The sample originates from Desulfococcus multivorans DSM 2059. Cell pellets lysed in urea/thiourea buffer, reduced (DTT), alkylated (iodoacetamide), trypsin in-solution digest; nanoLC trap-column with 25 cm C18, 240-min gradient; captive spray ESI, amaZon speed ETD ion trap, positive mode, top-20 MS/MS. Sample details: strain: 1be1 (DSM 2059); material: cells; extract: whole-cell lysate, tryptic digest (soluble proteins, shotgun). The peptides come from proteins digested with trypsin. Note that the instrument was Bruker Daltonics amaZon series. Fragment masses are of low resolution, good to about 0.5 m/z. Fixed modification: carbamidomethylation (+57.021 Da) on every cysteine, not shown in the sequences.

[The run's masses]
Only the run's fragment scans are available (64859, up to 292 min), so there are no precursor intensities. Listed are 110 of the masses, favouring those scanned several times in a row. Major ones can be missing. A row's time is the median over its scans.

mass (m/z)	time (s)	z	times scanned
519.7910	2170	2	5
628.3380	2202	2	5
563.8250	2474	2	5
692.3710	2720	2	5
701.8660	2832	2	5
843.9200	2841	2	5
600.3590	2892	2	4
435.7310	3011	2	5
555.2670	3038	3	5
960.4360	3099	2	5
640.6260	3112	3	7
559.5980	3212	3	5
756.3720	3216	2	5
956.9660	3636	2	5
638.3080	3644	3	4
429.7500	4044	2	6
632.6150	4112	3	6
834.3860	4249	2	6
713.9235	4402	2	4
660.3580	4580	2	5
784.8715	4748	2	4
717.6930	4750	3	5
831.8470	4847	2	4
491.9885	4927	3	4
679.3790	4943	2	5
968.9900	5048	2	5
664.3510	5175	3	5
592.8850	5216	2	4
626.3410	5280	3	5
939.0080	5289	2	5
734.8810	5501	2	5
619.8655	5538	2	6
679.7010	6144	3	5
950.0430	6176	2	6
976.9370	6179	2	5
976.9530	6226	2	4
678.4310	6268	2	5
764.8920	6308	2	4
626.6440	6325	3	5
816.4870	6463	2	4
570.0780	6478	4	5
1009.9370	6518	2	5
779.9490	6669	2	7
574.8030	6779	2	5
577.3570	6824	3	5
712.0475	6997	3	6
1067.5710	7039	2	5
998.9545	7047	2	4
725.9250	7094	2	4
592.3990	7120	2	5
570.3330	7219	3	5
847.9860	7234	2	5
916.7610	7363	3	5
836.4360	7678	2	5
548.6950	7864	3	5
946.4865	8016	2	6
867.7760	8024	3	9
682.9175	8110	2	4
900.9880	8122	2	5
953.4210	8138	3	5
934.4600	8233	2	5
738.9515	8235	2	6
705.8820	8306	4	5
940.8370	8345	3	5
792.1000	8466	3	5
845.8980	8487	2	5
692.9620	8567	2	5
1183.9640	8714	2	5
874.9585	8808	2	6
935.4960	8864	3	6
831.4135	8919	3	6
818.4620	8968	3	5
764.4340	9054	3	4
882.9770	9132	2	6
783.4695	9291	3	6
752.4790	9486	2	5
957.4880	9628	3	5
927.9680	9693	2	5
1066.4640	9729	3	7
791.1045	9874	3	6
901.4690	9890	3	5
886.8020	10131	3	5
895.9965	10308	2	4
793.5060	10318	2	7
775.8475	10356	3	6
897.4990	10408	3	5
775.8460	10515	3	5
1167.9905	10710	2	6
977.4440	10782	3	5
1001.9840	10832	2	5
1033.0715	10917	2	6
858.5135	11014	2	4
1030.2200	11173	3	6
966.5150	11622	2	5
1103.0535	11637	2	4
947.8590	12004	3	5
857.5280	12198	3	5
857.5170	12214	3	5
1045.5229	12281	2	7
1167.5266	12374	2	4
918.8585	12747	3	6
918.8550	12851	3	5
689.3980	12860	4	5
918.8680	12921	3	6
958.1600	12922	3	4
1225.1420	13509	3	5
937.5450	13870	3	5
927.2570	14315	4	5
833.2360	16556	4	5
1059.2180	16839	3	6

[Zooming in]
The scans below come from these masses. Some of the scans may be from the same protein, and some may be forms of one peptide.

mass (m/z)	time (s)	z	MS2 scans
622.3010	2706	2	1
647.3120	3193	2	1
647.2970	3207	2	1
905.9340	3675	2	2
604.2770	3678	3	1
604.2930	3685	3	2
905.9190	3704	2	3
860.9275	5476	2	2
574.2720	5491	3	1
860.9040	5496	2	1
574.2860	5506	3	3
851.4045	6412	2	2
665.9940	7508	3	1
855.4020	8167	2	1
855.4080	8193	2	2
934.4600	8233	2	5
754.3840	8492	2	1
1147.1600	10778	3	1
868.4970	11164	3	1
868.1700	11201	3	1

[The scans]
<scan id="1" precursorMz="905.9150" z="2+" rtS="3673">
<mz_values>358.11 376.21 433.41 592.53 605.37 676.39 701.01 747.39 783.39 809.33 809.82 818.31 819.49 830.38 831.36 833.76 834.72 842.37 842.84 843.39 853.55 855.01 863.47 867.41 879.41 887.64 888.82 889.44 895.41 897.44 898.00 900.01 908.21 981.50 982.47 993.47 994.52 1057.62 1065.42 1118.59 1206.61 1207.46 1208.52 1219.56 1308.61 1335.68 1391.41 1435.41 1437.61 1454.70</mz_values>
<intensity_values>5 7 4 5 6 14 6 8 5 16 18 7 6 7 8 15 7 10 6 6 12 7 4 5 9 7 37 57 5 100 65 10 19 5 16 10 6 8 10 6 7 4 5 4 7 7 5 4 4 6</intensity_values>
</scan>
Annotation: {"b(3)": 358.11, "y(4)": 376.21, "y(7)": 605.37, "y(8)": 676.39, "y(9)": 747.39, "y(16)++": 809.33, "y(10)": 818.31, "b(7)": 830.38, "y(11)": 981.50, "b(8)": 993.47, "b(8) isotope": 994.52, "y(12)": 1118.59, "b(11)": 1206.61, "b(11) isotope": 1207.46, "y(13)": 1219.56}
Sequence: GHYFSTHYAAAGATGATK [99%]

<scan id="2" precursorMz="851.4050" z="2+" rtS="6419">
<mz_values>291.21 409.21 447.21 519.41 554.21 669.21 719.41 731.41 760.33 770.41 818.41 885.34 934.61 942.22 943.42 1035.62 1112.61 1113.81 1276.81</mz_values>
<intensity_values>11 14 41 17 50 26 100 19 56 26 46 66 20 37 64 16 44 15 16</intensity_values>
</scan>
Annotation: {"b(4)-H2O": 409.21, "y(4)": 554.21, "y(5)": 669.21, "b(7)": 760.33, "y(6)": 770.41, "y(7)": 885.34, "y(8)": 942.22, "y(10)": 1112.61, "y(10) isotope": 1113.81}
Sequence: LELAYAVGDTDTYDR [90%]

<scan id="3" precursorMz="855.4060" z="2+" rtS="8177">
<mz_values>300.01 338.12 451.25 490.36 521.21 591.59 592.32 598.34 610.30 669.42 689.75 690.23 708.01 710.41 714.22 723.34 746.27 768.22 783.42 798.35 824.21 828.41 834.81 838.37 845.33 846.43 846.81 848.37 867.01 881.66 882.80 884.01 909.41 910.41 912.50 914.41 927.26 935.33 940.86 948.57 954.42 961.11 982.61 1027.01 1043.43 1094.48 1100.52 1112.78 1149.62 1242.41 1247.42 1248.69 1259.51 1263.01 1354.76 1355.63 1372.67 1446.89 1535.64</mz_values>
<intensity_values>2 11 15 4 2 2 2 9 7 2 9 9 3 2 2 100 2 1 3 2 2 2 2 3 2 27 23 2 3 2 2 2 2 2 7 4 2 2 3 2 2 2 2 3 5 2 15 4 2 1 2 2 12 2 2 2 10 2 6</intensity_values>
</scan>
Annotation: {"y(2)": 338.12, "y(3)": 451.25, "b(5)-H2O": 592.32, "y(4)": 598.34, "b(5)": 610.30, "y(5)": 669.42, "y(12)++": 723.34, "y(6)": 783.42, "b(7)": 798.35, "parent-H2O++": 846.43, "b(8)-H2O": 909.41, "y(7)": 912.50, "b(8)": 927.26, "y(8)": 1043.43, "b(10)-H2O": 1094.48, "y(9)": 1100.52, "b(11)": 1259.51, "b(12)-NH3": 1355.63, "b(12)": 1372.67, "b(13)": 1535.64}
Sequence: YTPTFGMENAFIYR [99%]

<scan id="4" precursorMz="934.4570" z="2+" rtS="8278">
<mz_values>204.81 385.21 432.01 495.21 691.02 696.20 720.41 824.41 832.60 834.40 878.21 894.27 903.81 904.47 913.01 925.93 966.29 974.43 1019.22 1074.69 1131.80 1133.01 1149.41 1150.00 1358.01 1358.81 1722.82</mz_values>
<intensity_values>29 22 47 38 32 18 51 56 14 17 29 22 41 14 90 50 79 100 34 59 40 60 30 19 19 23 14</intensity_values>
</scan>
Annotation: {"y(4)": 432.01, "b(4)-NH3": 495.21, "y(15)++": 824.41, "y(7)": 832.60, "b(8)": 894.27, "y(9)": 974.43, "b(11)": 1149.41}
Sequence: YGYQPADVAALTWDAAR [90%]

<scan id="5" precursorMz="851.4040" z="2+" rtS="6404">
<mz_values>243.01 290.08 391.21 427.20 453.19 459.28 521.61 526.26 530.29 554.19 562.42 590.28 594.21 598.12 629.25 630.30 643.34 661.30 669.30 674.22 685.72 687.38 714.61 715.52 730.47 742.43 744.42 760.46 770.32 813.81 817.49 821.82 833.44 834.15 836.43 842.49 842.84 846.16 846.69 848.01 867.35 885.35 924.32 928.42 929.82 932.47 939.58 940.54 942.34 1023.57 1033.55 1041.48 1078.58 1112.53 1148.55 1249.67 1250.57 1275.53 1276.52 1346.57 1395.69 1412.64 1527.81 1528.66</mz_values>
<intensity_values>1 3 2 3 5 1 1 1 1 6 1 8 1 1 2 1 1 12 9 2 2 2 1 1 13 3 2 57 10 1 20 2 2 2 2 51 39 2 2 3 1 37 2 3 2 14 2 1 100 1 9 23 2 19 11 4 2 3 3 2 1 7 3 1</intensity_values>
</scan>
The same precursor as scan 2 and at about the same time. The peaks in common include scan 2's b(7), y(4), y(5), y(6), y(7), y(8) and y(10).
Annotation: {"y(2)": 290.08, "b(4)": 427.20, "y(3)": 453.19, "y(4)": 554.19, "b(5)": 590.28, "b(6)": 661.30, "y(5)": 669.30, "y(13)++": 730.47, "b(7)-H2O": 742.43, "b(7)": 760.46, "y(6)": 770.32, "b(8)": 817.49, "parent-H2O++": 842.49, "y(7)": 885.35, "y(8)-H2O": 924.32, "b(9)": 932.47, "y(8)": 942.34, "b(10)": 1033.55, "y(9)": 1041.48, "y(10)": 1112.53, "b(11)": 1148.55, "b(12)": 1249.67, "b(12) isotope": 1250.57, "y(11)": 1275.53, "y(11) isotope": 1276.52, "b(13)": 1412.64, "b(14)": 1527.81, "b(14) isotope": 1528.66}
Sequence: LELAYAVGDTDTYDR [99%]

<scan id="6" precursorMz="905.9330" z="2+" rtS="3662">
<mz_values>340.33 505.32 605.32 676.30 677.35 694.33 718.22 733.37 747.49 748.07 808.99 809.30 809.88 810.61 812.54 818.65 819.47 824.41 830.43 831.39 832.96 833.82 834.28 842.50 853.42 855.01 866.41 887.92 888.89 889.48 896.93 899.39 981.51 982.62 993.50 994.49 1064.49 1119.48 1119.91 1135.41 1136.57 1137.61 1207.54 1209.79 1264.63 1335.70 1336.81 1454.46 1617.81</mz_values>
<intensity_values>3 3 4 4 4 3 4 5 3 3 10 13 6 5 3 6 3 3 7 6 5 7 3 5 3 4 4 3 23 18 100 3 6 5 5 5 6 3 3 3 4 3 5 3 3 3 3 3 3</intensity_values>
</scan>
The same precursor as scan 1 and at about the same time. Shared peaks include scan 1's b(7), b(8), y(7), y(9), y(11) and y(16)++.
Annotation: {"b(4)": 505.32, "y(7)": 605.32, "y(9)": 747.49, "y(16)++": 809.30, "b(7)-H2O": 812.54, "b(7)": 830.43, "parent-H2O++": 896.93, "y(11)": 981.51, "y(11) isotope": 982.62, "b(8)": 993.50, "b(9)": 1064.49, "b(10)": 1135.41}
Sequence: GHYFSTHYAAAGATGATK [99%]

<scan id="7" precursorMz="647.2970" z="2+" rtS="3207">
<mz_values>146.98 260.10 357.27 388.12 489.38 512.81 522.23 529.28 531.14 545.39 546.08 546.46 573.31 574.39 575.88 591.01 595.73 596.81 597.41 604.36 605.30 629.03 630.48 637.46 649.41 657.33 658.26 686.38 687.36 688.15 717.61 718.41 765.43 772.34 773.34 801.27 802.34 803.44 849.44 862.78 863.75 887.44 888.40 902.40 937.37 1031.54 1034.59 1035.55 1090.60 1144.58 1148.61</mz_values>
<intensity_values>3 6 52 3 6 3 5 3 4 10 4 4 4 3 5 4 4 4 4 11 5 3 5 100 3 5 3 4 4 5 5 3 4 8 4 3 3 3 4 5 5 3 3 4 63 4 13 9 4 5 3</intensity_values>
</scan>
Annotation: {"y(1)": 146.98, "y(3)": 357.27, "b(4)": 522.23, "y(5)": 529.28, "b(5)": 637.46, "y(6)": 657.33, "b(6)": 765.43, "y(7)": 772.34, "y(7) isotope": 773.34, "y(8)": 887.44, "b(8)": 937.37, "y(9)": 1034.59, "y(9) isotope": 1035.55, "y(10)-H2O": 1144.58}
Sequence: MKFDDQGDPIK [99%]

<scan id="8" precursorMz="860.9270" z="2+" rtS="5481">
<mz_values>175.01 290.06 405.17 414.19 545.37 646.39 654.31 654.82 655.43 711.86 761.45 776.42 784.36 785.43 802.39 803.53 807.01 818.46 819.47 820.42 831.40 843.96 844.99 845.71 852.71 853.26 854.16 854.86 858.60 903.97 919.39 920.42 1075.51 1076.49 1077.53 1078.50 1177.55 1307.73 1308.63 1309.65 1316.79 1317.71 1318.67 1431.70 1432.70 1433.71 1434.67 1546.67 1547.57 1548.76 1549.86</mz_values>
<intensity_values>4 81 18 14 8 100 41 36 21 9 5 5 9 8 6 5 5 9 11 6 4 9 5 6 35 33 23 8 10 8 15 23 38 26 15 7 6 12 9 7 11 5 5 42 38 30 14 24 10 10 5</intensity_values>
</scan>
Annotation: {"y(1)": 175.01, "y(2)": 290.06, "y(3)": 405.17, "b(4)": 414.19, "b(5)": 545.37, "y(5)": 646.39, "y(12)++": 654.31, "y(13)++": 711.86, "y(6)": 761.45, "b(8)-H2O": 784.36, "b(8)": 802.39, "y(7)": 818.46, "y(8)": 919.39, "b(11)": 1075.51, "b(11) isotope": 1076.49, "y(12)": 1307.73, "y(12) isotope": 1308.63, "b(13)": 1316.79, "b(13) isotope": 1317.71, "b(14)": 1431.70, "b(14) isotope": 1432.70, "b(15)": 1546.67, "b(15) isotope": 1547.57}
Sequence: GLQDMGSITGDLKDDR [99%]

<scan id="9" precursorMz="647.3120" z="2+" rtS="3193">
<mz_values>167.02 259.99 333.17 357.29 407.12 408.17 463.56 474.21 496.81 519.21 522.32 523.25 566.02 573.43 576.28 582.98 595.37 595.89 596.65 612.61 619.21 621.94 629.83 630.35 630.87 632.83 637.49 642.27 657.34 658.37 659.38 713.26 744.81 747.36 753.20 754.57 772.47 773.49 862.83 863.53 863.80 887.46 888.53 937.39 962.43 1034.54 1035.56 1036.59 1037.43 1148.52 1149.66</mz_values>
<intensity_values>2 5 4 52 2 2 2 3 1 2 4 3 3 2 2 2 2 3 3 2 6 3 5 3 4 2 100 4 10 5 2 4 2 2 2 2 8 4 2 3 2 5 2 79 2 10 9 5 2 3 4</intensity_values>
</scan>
Same precursor as scan 7 and at about the same time. The peaks in common include scan 7's b(4), b(5), b(8), y(3), y(6), y(7), y(8) and y(9).
Annotation: {"y(3)": 357.29, "b(4)": 522.32, "b(5)-H2O": 619.21, "b(5)": 637.49, "y(6)": 657.34, "y(6) isotope": 658.37, "b(6)-H2O": 747.36, "y(7)": 772.47, "y(7) isotope": 773.49, "y(8)": 887.46, "y(8) isotope": 888.53, "b(8)": 937.39, "y(9)": 1034.54}
Sequence: MKFDDQGDPIK [99%]

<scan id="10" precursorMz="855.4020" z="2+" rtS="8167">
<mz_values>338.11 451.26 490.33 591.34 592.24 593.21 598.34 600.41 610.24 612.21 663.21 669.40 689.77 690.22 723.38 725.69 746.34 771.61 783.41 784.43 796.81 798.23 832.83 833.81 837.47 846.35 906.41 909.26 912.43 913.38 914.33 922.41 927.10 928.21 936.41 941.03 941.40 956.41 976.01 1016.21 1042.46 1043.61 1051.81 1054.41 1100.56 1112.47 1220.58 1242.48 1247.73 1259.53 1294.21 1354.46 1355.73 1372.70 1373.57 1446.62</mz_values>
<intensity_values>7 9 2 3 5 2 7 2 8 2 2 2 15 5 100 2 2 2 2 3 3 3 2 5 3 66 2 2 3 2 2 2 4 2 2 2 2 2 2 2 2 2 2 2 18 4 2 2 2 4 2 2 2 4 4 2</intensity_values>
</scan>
The same precursor as scan 3 and at about the same time. The peaks in common include scan 3's y(2), y(3), y(4), y(5), y(6), y(7), y(9) and y(12)++.
Annotation: {"y(2)": 338.11, "y(3)": 451.26, "b(5)-H2O": 592.24, "b(5)-H2O isotope": 593.21, "y(4)": 598.34, "b(5)": 610.24, "y(5)": 669.40, "y(12)++": 723.38, "y(6)": 783.41, "b(7)": 798.23, "parent-H2O++": 846.35, "y(7)": 912.43, "y(7) isotope": 913.38, "y(9)": 1100.56, "b(10)": 1112.47, "b(11)": 1259.53, "b(12)-H2O": 1354.46, "b(12)": 1372.70, "b(12) isotope": 1373.57}
Sequence: YTPTFGMENAFIYR [99%]

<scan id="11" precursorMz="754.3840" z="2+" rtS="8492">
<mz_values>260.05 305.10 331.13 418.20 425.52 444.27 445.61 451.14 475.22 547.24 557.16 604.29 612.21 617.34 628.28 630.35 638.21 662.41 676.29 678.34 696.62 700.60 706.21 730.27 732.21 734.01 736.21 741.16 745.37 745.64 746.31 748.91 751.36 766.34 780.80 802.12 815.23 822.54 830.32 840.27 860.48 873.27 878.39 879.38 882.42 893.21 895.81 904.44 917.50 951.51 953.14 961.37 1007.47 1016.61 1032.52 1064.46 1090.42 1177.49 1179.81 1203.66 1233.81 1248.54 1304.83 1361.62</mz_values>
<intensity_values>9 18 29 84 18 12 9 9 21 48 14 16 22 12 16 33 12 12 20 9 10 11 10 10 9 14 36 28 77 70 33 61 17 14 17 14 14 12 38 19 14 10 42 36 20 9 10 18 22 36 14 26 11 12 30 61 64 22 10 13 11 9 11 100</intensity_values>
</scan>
Annotation: {"y(3)": 305.10, "y(4)": 418.20, "b(5)": 444.27, "y(5)": 475.22, "b(6)": 557.16, "y(6)": 604.29, "b(7)": 628.28, "parent-H2O++": 745.37, "y(7)": 751.36, "b(9)": 904.44, "y(9)": 951.51, "y(10)": 1064.46, "b(11)": 1090.42, "b(12)": 1203.66, "b(14)": 1361.62}
Sequence: DAISGIAEFEGITGK [99%]

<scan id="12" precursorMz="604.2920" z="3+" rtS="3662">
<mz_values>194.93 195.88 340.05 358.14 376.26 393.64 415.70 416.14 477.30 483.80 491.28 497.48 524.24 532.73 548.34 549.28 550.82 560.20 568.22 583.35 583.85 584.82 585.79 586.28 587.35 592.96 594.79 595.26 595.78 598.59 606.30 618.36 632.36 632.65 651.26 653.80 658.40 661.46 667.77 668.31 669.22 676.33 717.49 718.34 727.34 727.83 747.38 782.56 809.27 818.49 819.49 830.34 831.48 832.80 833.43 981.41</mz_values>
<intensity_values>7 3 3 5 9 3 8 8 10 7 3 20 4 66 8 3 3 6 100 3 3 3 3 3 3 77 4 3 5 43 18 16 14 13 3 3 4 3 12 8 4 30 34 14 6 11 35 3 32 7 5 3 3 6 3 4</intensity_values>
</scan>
Same neutral mass as scan 6, at another charge and at about the same time. Recurring here: that scan's b(7), y(9) and y(16)++.
Annotation: {"b(3)": 358.14, "y(4)": 376.26, "b(7)++": 415.70, "y(5)": 477.30, "y(11)++": 491.28, "b(8)++": 497.48, "b(9)++": 532.73, "y(6)": 548.34, "y(6) isotope": 549.28, "b(10)++": 568.22, "y(7)-H2O": 587.35, "parent-H2O+++": 598.59, "b(12)++": 632.36, "y(14)++": 653.80, "y(8)-H2O": 658.40, "b(13)++": 667.77, "y(8)": 676.33, "y(15)++": 727.83, "y(9)": 747.38, "b(16)++": 782.56, "y(16)++": 809.27, "y(10)": 818.49, "b(7)": 830.34, "b(17)++": 832.80}
Sequence: GHYFSTHYAAAGATGATK [99%]

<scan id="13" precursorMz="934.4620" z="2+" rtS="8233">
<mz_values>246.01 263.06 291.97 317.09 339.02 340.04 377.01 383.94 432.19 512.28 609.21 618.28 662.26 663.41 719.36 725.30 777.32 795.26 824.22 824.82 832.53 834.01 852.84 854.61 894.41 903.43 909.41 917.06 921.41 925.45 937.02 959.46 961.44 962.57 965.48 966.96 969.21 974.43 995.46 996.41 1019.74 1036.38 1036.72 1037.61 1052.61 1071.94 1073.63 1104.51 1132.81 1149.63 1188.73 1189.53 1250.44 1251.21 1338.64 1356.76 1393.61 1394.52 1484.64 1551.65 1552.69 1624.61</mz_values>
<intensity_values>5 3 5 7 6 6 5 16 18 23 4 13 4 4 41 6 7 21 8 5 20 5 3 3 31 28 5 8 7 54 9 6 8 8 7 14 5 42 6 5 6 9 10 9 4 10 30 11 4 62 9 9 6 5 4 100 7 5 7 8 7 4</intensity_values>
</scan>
Same precursor as scan 4. The peaks in common include scan 4's b(8), b(11), y(4), y(7) and y(9).
Annotation: {"y(2)": 246.01, "y(3)": 317.09, "b(3)": 383.94, "y(4)": 432.19, "b(4)": 512.28, "b(5)": 609.21, "y(5)": 618.28, "b(6)-H2O": 662.26, "y(6)": 719.36, "b(7)-H2O": 777.32, "b(7)": 795.26, "y(7)": 832.53, "y(16)++": 852.84, "b(8)": 894.41, "y(8)": 903.43, "parent-H2O++": 925.45, "b(9)": 965.48, "y(9)": 974.43, "b(10)": 1036.72, "y(10)": 1073.63, "b(11)": 1149.63, "y(11)": 1188.73, "b(12)": 1250.44, "y(13)-H2O": 1338.64, "y(13)": 1356.76, "y(14)": 1484.64, "b(14)": 1551.65, "b(14) isotope": 1552.69}
Sequence: YGYQPADVAALTWDAAR [99%]

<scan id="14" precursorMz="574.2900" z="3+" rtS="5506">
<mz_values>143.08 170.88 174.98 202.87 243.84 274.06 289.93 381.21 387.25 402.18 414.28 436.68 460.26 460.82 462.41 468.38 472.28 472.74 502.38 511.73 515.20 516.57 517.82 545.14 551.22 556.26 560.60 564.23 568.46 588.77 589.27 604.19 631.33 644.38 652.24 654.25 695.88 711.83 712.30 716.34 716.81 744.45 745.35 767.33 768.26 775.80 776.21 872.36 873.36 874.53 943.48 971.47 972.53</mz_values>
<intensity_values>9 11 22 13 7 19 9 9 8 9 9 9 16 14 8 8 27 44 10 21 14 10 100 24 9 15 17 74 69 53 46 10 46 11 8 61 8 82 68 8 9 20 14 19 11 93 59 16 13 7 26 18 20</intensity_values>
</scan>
The same neutral mass as scan 8, in a different charge state and at about the same time. Recurring here: scan 8's b(4), b(5), y(1), y(2), y(12)++ and y(13)++.
Annotation: {"a(2)": 143.08, "y(1)": 174.98, "y(2)": 289.93, "y(6)++": 381.21, "b(8)++": 402.18, "b(4)": 414.28, "y(12)+++": 436.68, "y(8)++": 460.26, "y(4)-H2O": 515.20, "y(14)+++": 517.82, "b(5)": 545.14, "y(10)++": 560.60, "parent-H2O+++": 568.46, "y(11)++": 588.77, "y(12)++": 654.25, "y(13)++": 711.83, "b(14)++": 716.81, "y(6)-NH3": 744.45, "y(14)++": 775.80}
Sequence: GLQDMGSITGDLKDDR [99%]

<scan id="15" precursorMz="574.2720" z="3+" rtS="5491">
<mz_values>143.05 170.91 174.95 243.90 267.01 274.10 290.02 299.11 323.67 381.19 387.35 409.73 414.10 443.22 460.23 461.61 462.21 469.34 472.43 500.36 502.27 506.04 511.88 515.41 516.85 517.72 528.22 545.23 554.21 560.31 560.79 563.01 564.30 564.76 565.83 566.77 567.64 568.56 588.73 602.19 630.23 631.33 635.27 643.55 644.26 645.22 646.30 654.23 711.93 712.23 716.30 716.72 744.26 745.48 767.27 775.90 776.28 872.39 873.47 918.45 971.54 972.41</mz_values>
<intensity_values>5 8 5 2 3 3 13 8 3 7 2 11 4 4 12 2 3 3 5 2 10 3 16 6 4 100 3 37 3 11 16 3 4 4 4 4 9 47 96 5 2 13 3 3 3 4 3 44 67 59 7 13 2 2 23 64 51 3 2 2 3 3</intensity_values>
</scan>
Same neutral mass as scan 8, in a different charge state and at about the same time. Shared peaks include that scan's b(4), b(5), y(1), y(2), y(12)++ and y(13)++.
Annotation: {"a(2)": 143.05, "b(2)": 170.91, "y(1)": 174.95, "y(2)": 290.02, "b(3)": 299.11, "y(7)++": 409.73, "b(4)": 414.10, "y(8)++": 460.23, "y(14)-H2O+++ or y(14)-NH3+++": 511.88, "y(9)++": 516.85, "y(14)+++": 517.72, "b(5)-NH3": 528.22, "b(5)": 545.23, "y(10)++": 560.31, "parent-H2O+++": 568.56, "y(11)++": 588.73, "b(6)": 602.19, "y(12)++": 654.23, "y(13)++": 711.93, "b(14)++": 716.72, "y(6)-NH3": 744.26, "y(14)-NH3++ or y(14)-H2O++": 767.27, "y(14)++": 775.90}
Sequence: GLQDMGSITGDLKDDR [99%]

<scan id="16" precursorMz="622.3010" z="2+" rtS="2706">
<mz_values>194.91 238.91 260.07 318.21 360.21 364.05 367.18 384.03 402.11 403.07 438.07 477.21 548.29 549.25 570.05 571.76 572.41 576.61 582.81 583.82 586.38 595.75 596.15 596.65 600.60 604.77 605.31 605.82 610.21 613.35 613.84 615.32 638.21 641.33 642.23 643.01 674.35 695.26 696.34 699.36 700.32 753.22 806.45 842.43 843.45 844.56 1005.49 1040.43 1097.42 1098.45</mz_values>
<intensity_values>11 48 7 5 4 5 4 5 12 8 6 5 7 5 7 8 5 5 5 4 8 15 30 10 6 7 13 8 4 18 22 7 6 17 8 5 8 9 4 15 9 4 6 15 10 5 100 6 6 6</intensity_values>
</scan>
Annotation: {"b(2)": 238.91, "y(3)": 367.18, "b(3)-H2O": 384.03, "b(3)": 402.11, "y(4)": 438.07, "y(10)++": 571.76, "parent-H2O++": 613.35, "y(6)": 638.21, "y(7)": 695.26, "y(7) isotope": 696.34, "b(7)": 806.45, "y(8)": 842.43, "y(8) isotope": 843.45, "y(9)": 1005.49, "b(9)": 1040.43, "b(10)": 1097.42}
Sequence: THYFGAEAYGK [99%]

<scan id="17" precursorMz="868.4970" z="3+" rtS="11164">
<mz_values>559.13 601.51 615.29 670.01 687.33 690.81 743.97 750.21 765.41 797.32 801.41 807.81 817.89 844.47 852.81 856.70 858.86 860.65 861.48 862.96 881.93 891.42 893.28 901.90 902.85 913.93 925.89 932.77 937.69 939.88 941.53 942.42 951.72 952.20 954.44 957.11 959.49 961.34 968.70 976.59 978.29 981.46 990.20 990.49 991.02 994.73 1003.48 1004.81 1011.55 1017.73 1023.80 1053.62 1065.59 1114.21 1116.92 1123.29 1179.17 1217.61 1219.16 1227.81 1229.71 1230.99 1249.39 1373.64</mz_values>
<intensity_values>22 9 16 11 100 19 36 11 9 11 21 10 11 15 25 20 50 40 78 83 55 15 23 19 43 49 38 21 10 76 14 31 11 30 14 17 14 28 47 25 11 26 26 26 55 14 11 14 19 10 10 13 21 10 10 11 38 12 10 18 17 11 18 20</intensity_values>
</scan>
Annotation: {"b(11)++": 615.29, "y(12)++": 687.33, "y(13)++": 743.97, "y(18)++": 1053.62, "b(21)++": 1179.17, "b(11)": 1229.71, "y(12)": 1373.64}
Sequence: IIAAKPDFIFLPNNYNEVALIVK isolated at M+1 [80%] or other [20%]

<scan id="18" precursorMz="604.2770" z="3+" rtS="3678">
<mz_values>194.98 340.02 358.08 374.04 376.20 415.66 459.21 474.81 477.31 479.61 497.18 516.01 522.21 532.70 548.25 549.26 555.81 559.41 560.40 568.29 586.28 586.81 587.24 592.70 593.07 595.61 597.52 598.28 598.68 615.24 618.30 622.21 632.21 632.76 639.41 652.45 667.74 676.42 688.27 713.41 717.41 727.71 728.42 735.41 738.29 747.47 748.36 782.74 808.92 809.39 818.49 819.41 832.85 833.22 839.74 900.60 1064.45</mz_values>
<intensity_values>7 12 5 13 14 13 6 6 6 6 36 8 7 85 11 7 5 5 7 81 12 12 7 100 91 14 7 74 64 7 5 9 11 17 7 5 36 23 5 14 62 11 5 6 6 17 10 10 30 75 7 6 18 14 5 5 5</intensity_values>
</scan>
Same neutral mass as scan 1, in a different charge state and at about the same time. Shared peaks include that scan's b(3), y(4), y(8), y(9), y(10) and y(16)++.
Annotation: {"b(2)": 194.98, "b(3)": 358.08, "y(4)": 376.20, "b(7)++": 415.66, "y(5)-H2O": 459.21, "y(5)": 477.31, "b(8)++": 497.18, "b(9)++": 532.70, "y(6)": 548.25, "b(10)++": 568.29, "parent-H2O+++": 598.28, "b(12)++": 632.76, "b(13)++": 667.74, "y(8)": 676.42, "y(15)++": 727.71, "y(9)": 747.47, "y(9) isotope": 748.36, "b(16)++": 782.74, "y(16)++": 809.39, "y(10)": 818.49, "b(17)++": 832.85, "b(9)": 1064.45}
Sequence: GHYFSTHYAAAGATGATK [99%]

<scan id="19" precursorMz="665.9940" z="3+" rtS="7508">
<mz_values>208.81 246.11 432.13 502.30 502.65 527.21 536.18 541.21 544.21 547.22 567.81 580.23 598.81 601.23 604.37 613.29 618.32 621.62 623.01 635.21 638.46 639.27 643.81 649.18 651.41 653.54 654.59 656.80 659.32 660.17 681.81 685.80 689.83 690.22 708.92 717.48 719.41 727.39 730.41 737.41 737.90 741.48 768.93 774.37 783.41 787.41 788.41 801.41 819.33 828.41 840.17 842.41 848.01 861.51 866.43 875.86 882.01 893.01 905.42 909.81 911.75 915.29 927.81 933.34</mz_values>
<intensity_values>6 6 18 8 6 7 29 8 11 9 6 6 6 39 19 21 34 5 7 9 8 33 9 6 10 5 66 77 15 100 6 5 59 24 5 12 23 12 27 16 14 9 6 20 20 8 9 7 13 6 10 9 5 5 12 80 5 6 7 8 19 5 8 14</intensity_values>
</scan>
Compared with scan 13, this peptide measures about 128.05 Da heavier. The peaks in common include that scan's y(2), y(4), y(5) and y(6). Shifted by that mass: that scan's b(5) to 737.41 (b(6) here).
Annotation: {"y(2)": 246.11, "y(4)": 432.13, "b(10)++": 547.22, "y(5)": 618.32, "b(12)++": 639.27, "parent-H2O+++": 660.17, "b(13)++": 689.83, "y(6)": 719.41, "b(6)": 737.41, "b(16)++": 875.86, "b(8)-H2O": 905.42, "b(17)++": 911.75}
Sequence: KYGYQPADVAALTWDAAR [75%] or other [25%]

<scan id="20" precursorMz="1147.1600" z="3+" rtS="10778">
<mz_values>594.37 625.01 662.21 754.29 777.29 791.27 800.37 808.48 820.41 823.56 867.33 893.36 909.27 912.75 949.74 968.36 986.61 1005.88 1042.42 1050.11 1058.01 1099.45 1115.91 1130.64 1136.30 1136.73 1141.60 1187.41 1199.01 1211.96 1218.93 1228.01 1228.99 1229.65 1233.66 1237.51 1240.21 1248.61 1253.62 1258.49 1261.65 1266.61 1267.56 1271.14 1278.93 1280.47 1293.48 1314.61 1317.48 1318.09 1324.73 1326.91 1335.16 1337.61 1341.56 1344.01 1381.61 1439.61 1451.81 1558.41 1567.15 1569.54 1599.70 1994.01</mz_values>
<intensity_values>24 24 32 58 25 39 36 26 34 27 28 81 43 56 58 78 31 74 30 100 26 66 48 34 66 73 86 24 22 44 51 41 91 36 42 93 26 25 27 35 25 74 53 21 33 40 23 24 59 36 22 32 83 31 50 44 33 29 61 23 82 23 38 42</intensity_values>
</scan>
Annotation: {"y(5)": 594.37, "y(6)": 754.29, "b(7)": 791.27, "y(14)++": 800.37, "y(7)": 867.33, "y(15)++": 893.36, "b(18)++": 949.74, "y(8)": 968.36, "y(17)++": 986.61, "b(20)++": 1050.11, "y(9)": 1099.45, "y(11)": 1341.56, "b(25)++": 1344.01, "b(29)-H2O++": 1558.41, "b(29)++": 1567.15, "y(14)": 1599.70}
Sequence: (-17.03)-QAHDLGWTGPFM(+15.99)GADAWGNSELMTLCGDDCK [40%] or (-17.03)-QAH(+15.99)DLGWTGPFMGADAWGNSELMTLCGDDCK [10%] or (-17.03)-QAHDLGWTGPFMGADAWGNSELM(+15.99)TLCGDDCK [10%] or (-17.03)-QAHDLGW(+15.99)TGPFMGADAWGNSELMTLCGDDCK [10%] or other [30%]

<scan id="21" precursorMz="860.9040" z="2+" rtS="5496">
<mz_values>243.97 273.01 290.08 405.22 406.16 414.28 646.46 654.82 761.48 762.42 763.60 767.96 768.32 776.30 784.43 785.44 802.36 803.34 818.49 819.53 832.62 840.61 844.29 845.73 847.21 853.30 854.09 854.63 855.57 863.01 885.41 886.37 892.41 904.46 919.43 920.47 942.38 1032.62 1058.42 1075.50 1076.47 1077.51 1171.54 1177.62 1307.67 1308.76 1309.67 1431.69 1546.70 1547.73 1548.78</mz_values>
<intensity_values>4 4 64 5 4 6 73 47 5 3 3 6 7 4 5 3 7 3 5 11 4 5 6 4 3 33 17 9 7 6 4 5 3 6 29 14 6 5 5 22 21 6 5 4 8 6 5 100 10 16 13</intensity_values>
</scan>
Same precursor as scan 8 and at about the same time. Recurring here: scan 8's b(15), y(2), y(3), y(5), y(6), y(7), y(8) and y(12).
Annotation: {"y(2)": 290.08, "y(3)": 405.22, "b(4)": 414.28, "y(5)": 646.46, "y(6)": 761.48, "b(8)-H2O": 784.43, "b(8)": 802.36, "b(8) isotope": 803.34, "y(7)": 818.49, "y(15)++": 832.62, "b(9)-H2O": 885.41, "b(9)-NH3": 886.37, "y(8)": 919.43, "y(8) isotope": 920.47, "b(10)-H2O": 942.38, "y(9)": 1032.62, "b(11)-NH3": 1058.42, "b(11)": 1075.50, "b(12)-NH3": 1171.54, "y(12)": 1307.67, "y(12) isotope": 1308.76, "b(14)": 1431.69, "b(15)": 1546.70}
Sequence: GLQDMGSITGDLKDDR [99%]

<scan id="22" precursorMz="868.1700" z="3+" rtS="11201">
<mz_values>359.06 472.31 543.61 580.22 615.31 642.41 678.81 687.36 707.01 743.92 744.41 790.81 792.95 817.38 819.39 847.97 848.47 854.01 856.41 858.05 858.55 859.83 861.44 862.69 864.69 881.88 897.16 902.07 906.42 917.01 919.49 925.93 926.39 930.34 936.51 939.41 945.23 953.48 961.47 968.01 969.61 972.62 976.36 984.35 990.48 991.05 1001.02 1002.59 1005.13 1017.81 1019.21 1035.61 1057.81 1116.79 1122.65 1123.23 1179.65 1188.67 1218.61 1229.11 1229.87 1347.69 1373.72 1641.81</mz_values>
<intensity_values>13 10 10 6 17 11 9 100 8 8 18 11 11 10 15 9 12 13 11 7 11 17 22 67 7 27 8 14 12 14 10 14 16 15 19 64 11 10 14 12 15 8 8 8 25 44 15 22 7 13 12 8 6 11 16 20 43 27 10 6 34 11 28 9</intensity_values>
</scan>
Annotation: {"y(3)": 359.06, "y(4)": 472.31, "y(5)": 543.61, "b(11)++": 615.31, "y(6)": 642.41, "y(12)++": 687.36, "y(13)++": 744.41, "y(21)+++": 792.95, "y(14)++": 817.38, "b(8)": 856.41, "b(15)++": 859.83, "b(9)": 969.61, "y(17)++": 1005.13, "b(10)": 1116.79, "b(20)++": 1122.65, "y(21)++": 1188.67, "b(22)++": 1229.11, "b(11)": 1229.87, "y(12)": 1373.72}
Sequence: IIAAKPDFIFLPNNYNEVALIVK [99%]

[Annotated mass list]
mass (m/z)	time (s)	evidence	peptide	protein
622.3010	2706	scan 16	THYFGAEAYGK	Alginate export domain-containing protein (S7TKU0)
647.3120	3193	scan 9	MKFDDQGDPIK	Extracellular ligand-binding receptor (S7UY30)
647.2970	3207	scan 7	MKFDDQGDPIK	Extracellular ligand-binding receptor (S7UY30)
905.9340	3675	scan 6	GHYFSTHYAAAGATGATK	Extracellular ligand-binding receptor (S7UY30)
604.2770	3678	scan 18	GHYFSTHYAAAGATGATK	Extracellular ligand-binding receptor (S7UY30)
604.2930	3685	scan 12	GHYFSTHYAAAGATGATK	Extracellular ligand-binding receptor (S7UY30)
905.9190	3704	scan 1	GHYFSTHYAAAGATGATK	Extracellular ligand-binding receptor (S7UY30)
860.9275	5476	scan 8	GLQDMGSITGDLKDDR	Extracellular ligand-binding receptor (S7UY30)
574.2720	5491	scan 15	GLQDMGSITGDLKDDR	Extracellular ligand-binding receptor (S7UY30)
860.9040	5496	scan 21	GLQDMGSITGDLKDDR	Extracellular ligand-binding receptor (S7UY30)
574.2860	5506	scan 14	GLQDMGSITGDLKDDR	Extracellular ligand-binding receptor (S7UY30)
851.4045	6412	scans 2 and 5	LELAYAVGDTDTYDR	Alginate export domain-containing protein (S7TKU0)
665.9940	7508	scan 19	KYGYQPADVAALTWDAAR (uncertain)	Extracellular ligand-binding receptor (S7UY30), if the peptide is right
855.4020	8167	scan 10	YTPTFGMENAFIYR	Alginate export domain-containing protein (S7TKU0)
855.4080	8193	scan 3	YTPTFGMENAFIYR	Alginate export domain-containing protein (S7TKU0)
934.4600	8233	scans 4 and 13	YGYQPADVAALTWDAAR	Extracellular ligand-binding receptor (S7UY30)
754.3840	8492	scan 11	DAISGIAEFEGITGK	Extracellular ligand-binding receptor (S7UY30)
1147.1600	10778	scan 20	(-17.03)-QAHDLGWTGPFM(+15.99)GADAWGNSELMTLCGDDCK (only a guess)	Extracellular ligand-binding receptor (S7UY30), if the peptide is right
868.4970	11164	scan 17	IIAAKPDFIFLPNNYNEVALIVK isolated at M+1 (uncertain)	Extracellular ligand-binding receptor (S7UY30), if the peptide is right
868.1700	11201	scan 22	IIAAKPDFIFLPNNYNEVALIVK	Extracellular ligand-binding receptor (S7UY30)

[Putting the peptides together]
- Scans 1, 4, 6, 7, 8, 9, 11, 12, 13, 14, 15, 18, 21 and 22: 6 peptides of Extracellular ligand-binding receptor (dsmv_2815, S7UY30). These scans cover residues 220-242, 274-291, 301-317, 322-337 and 342-367 of its 388 residues. Scans 17, 19 and 20 may belong here too.
- Scans 2, 3, 5, 10 and 16: 3 peptides of Alginate export domain-containing protein (dsmv_2857, S7TKU0). These scans cover residues 250-260, 268-282 and 338-351 of its 495 residues.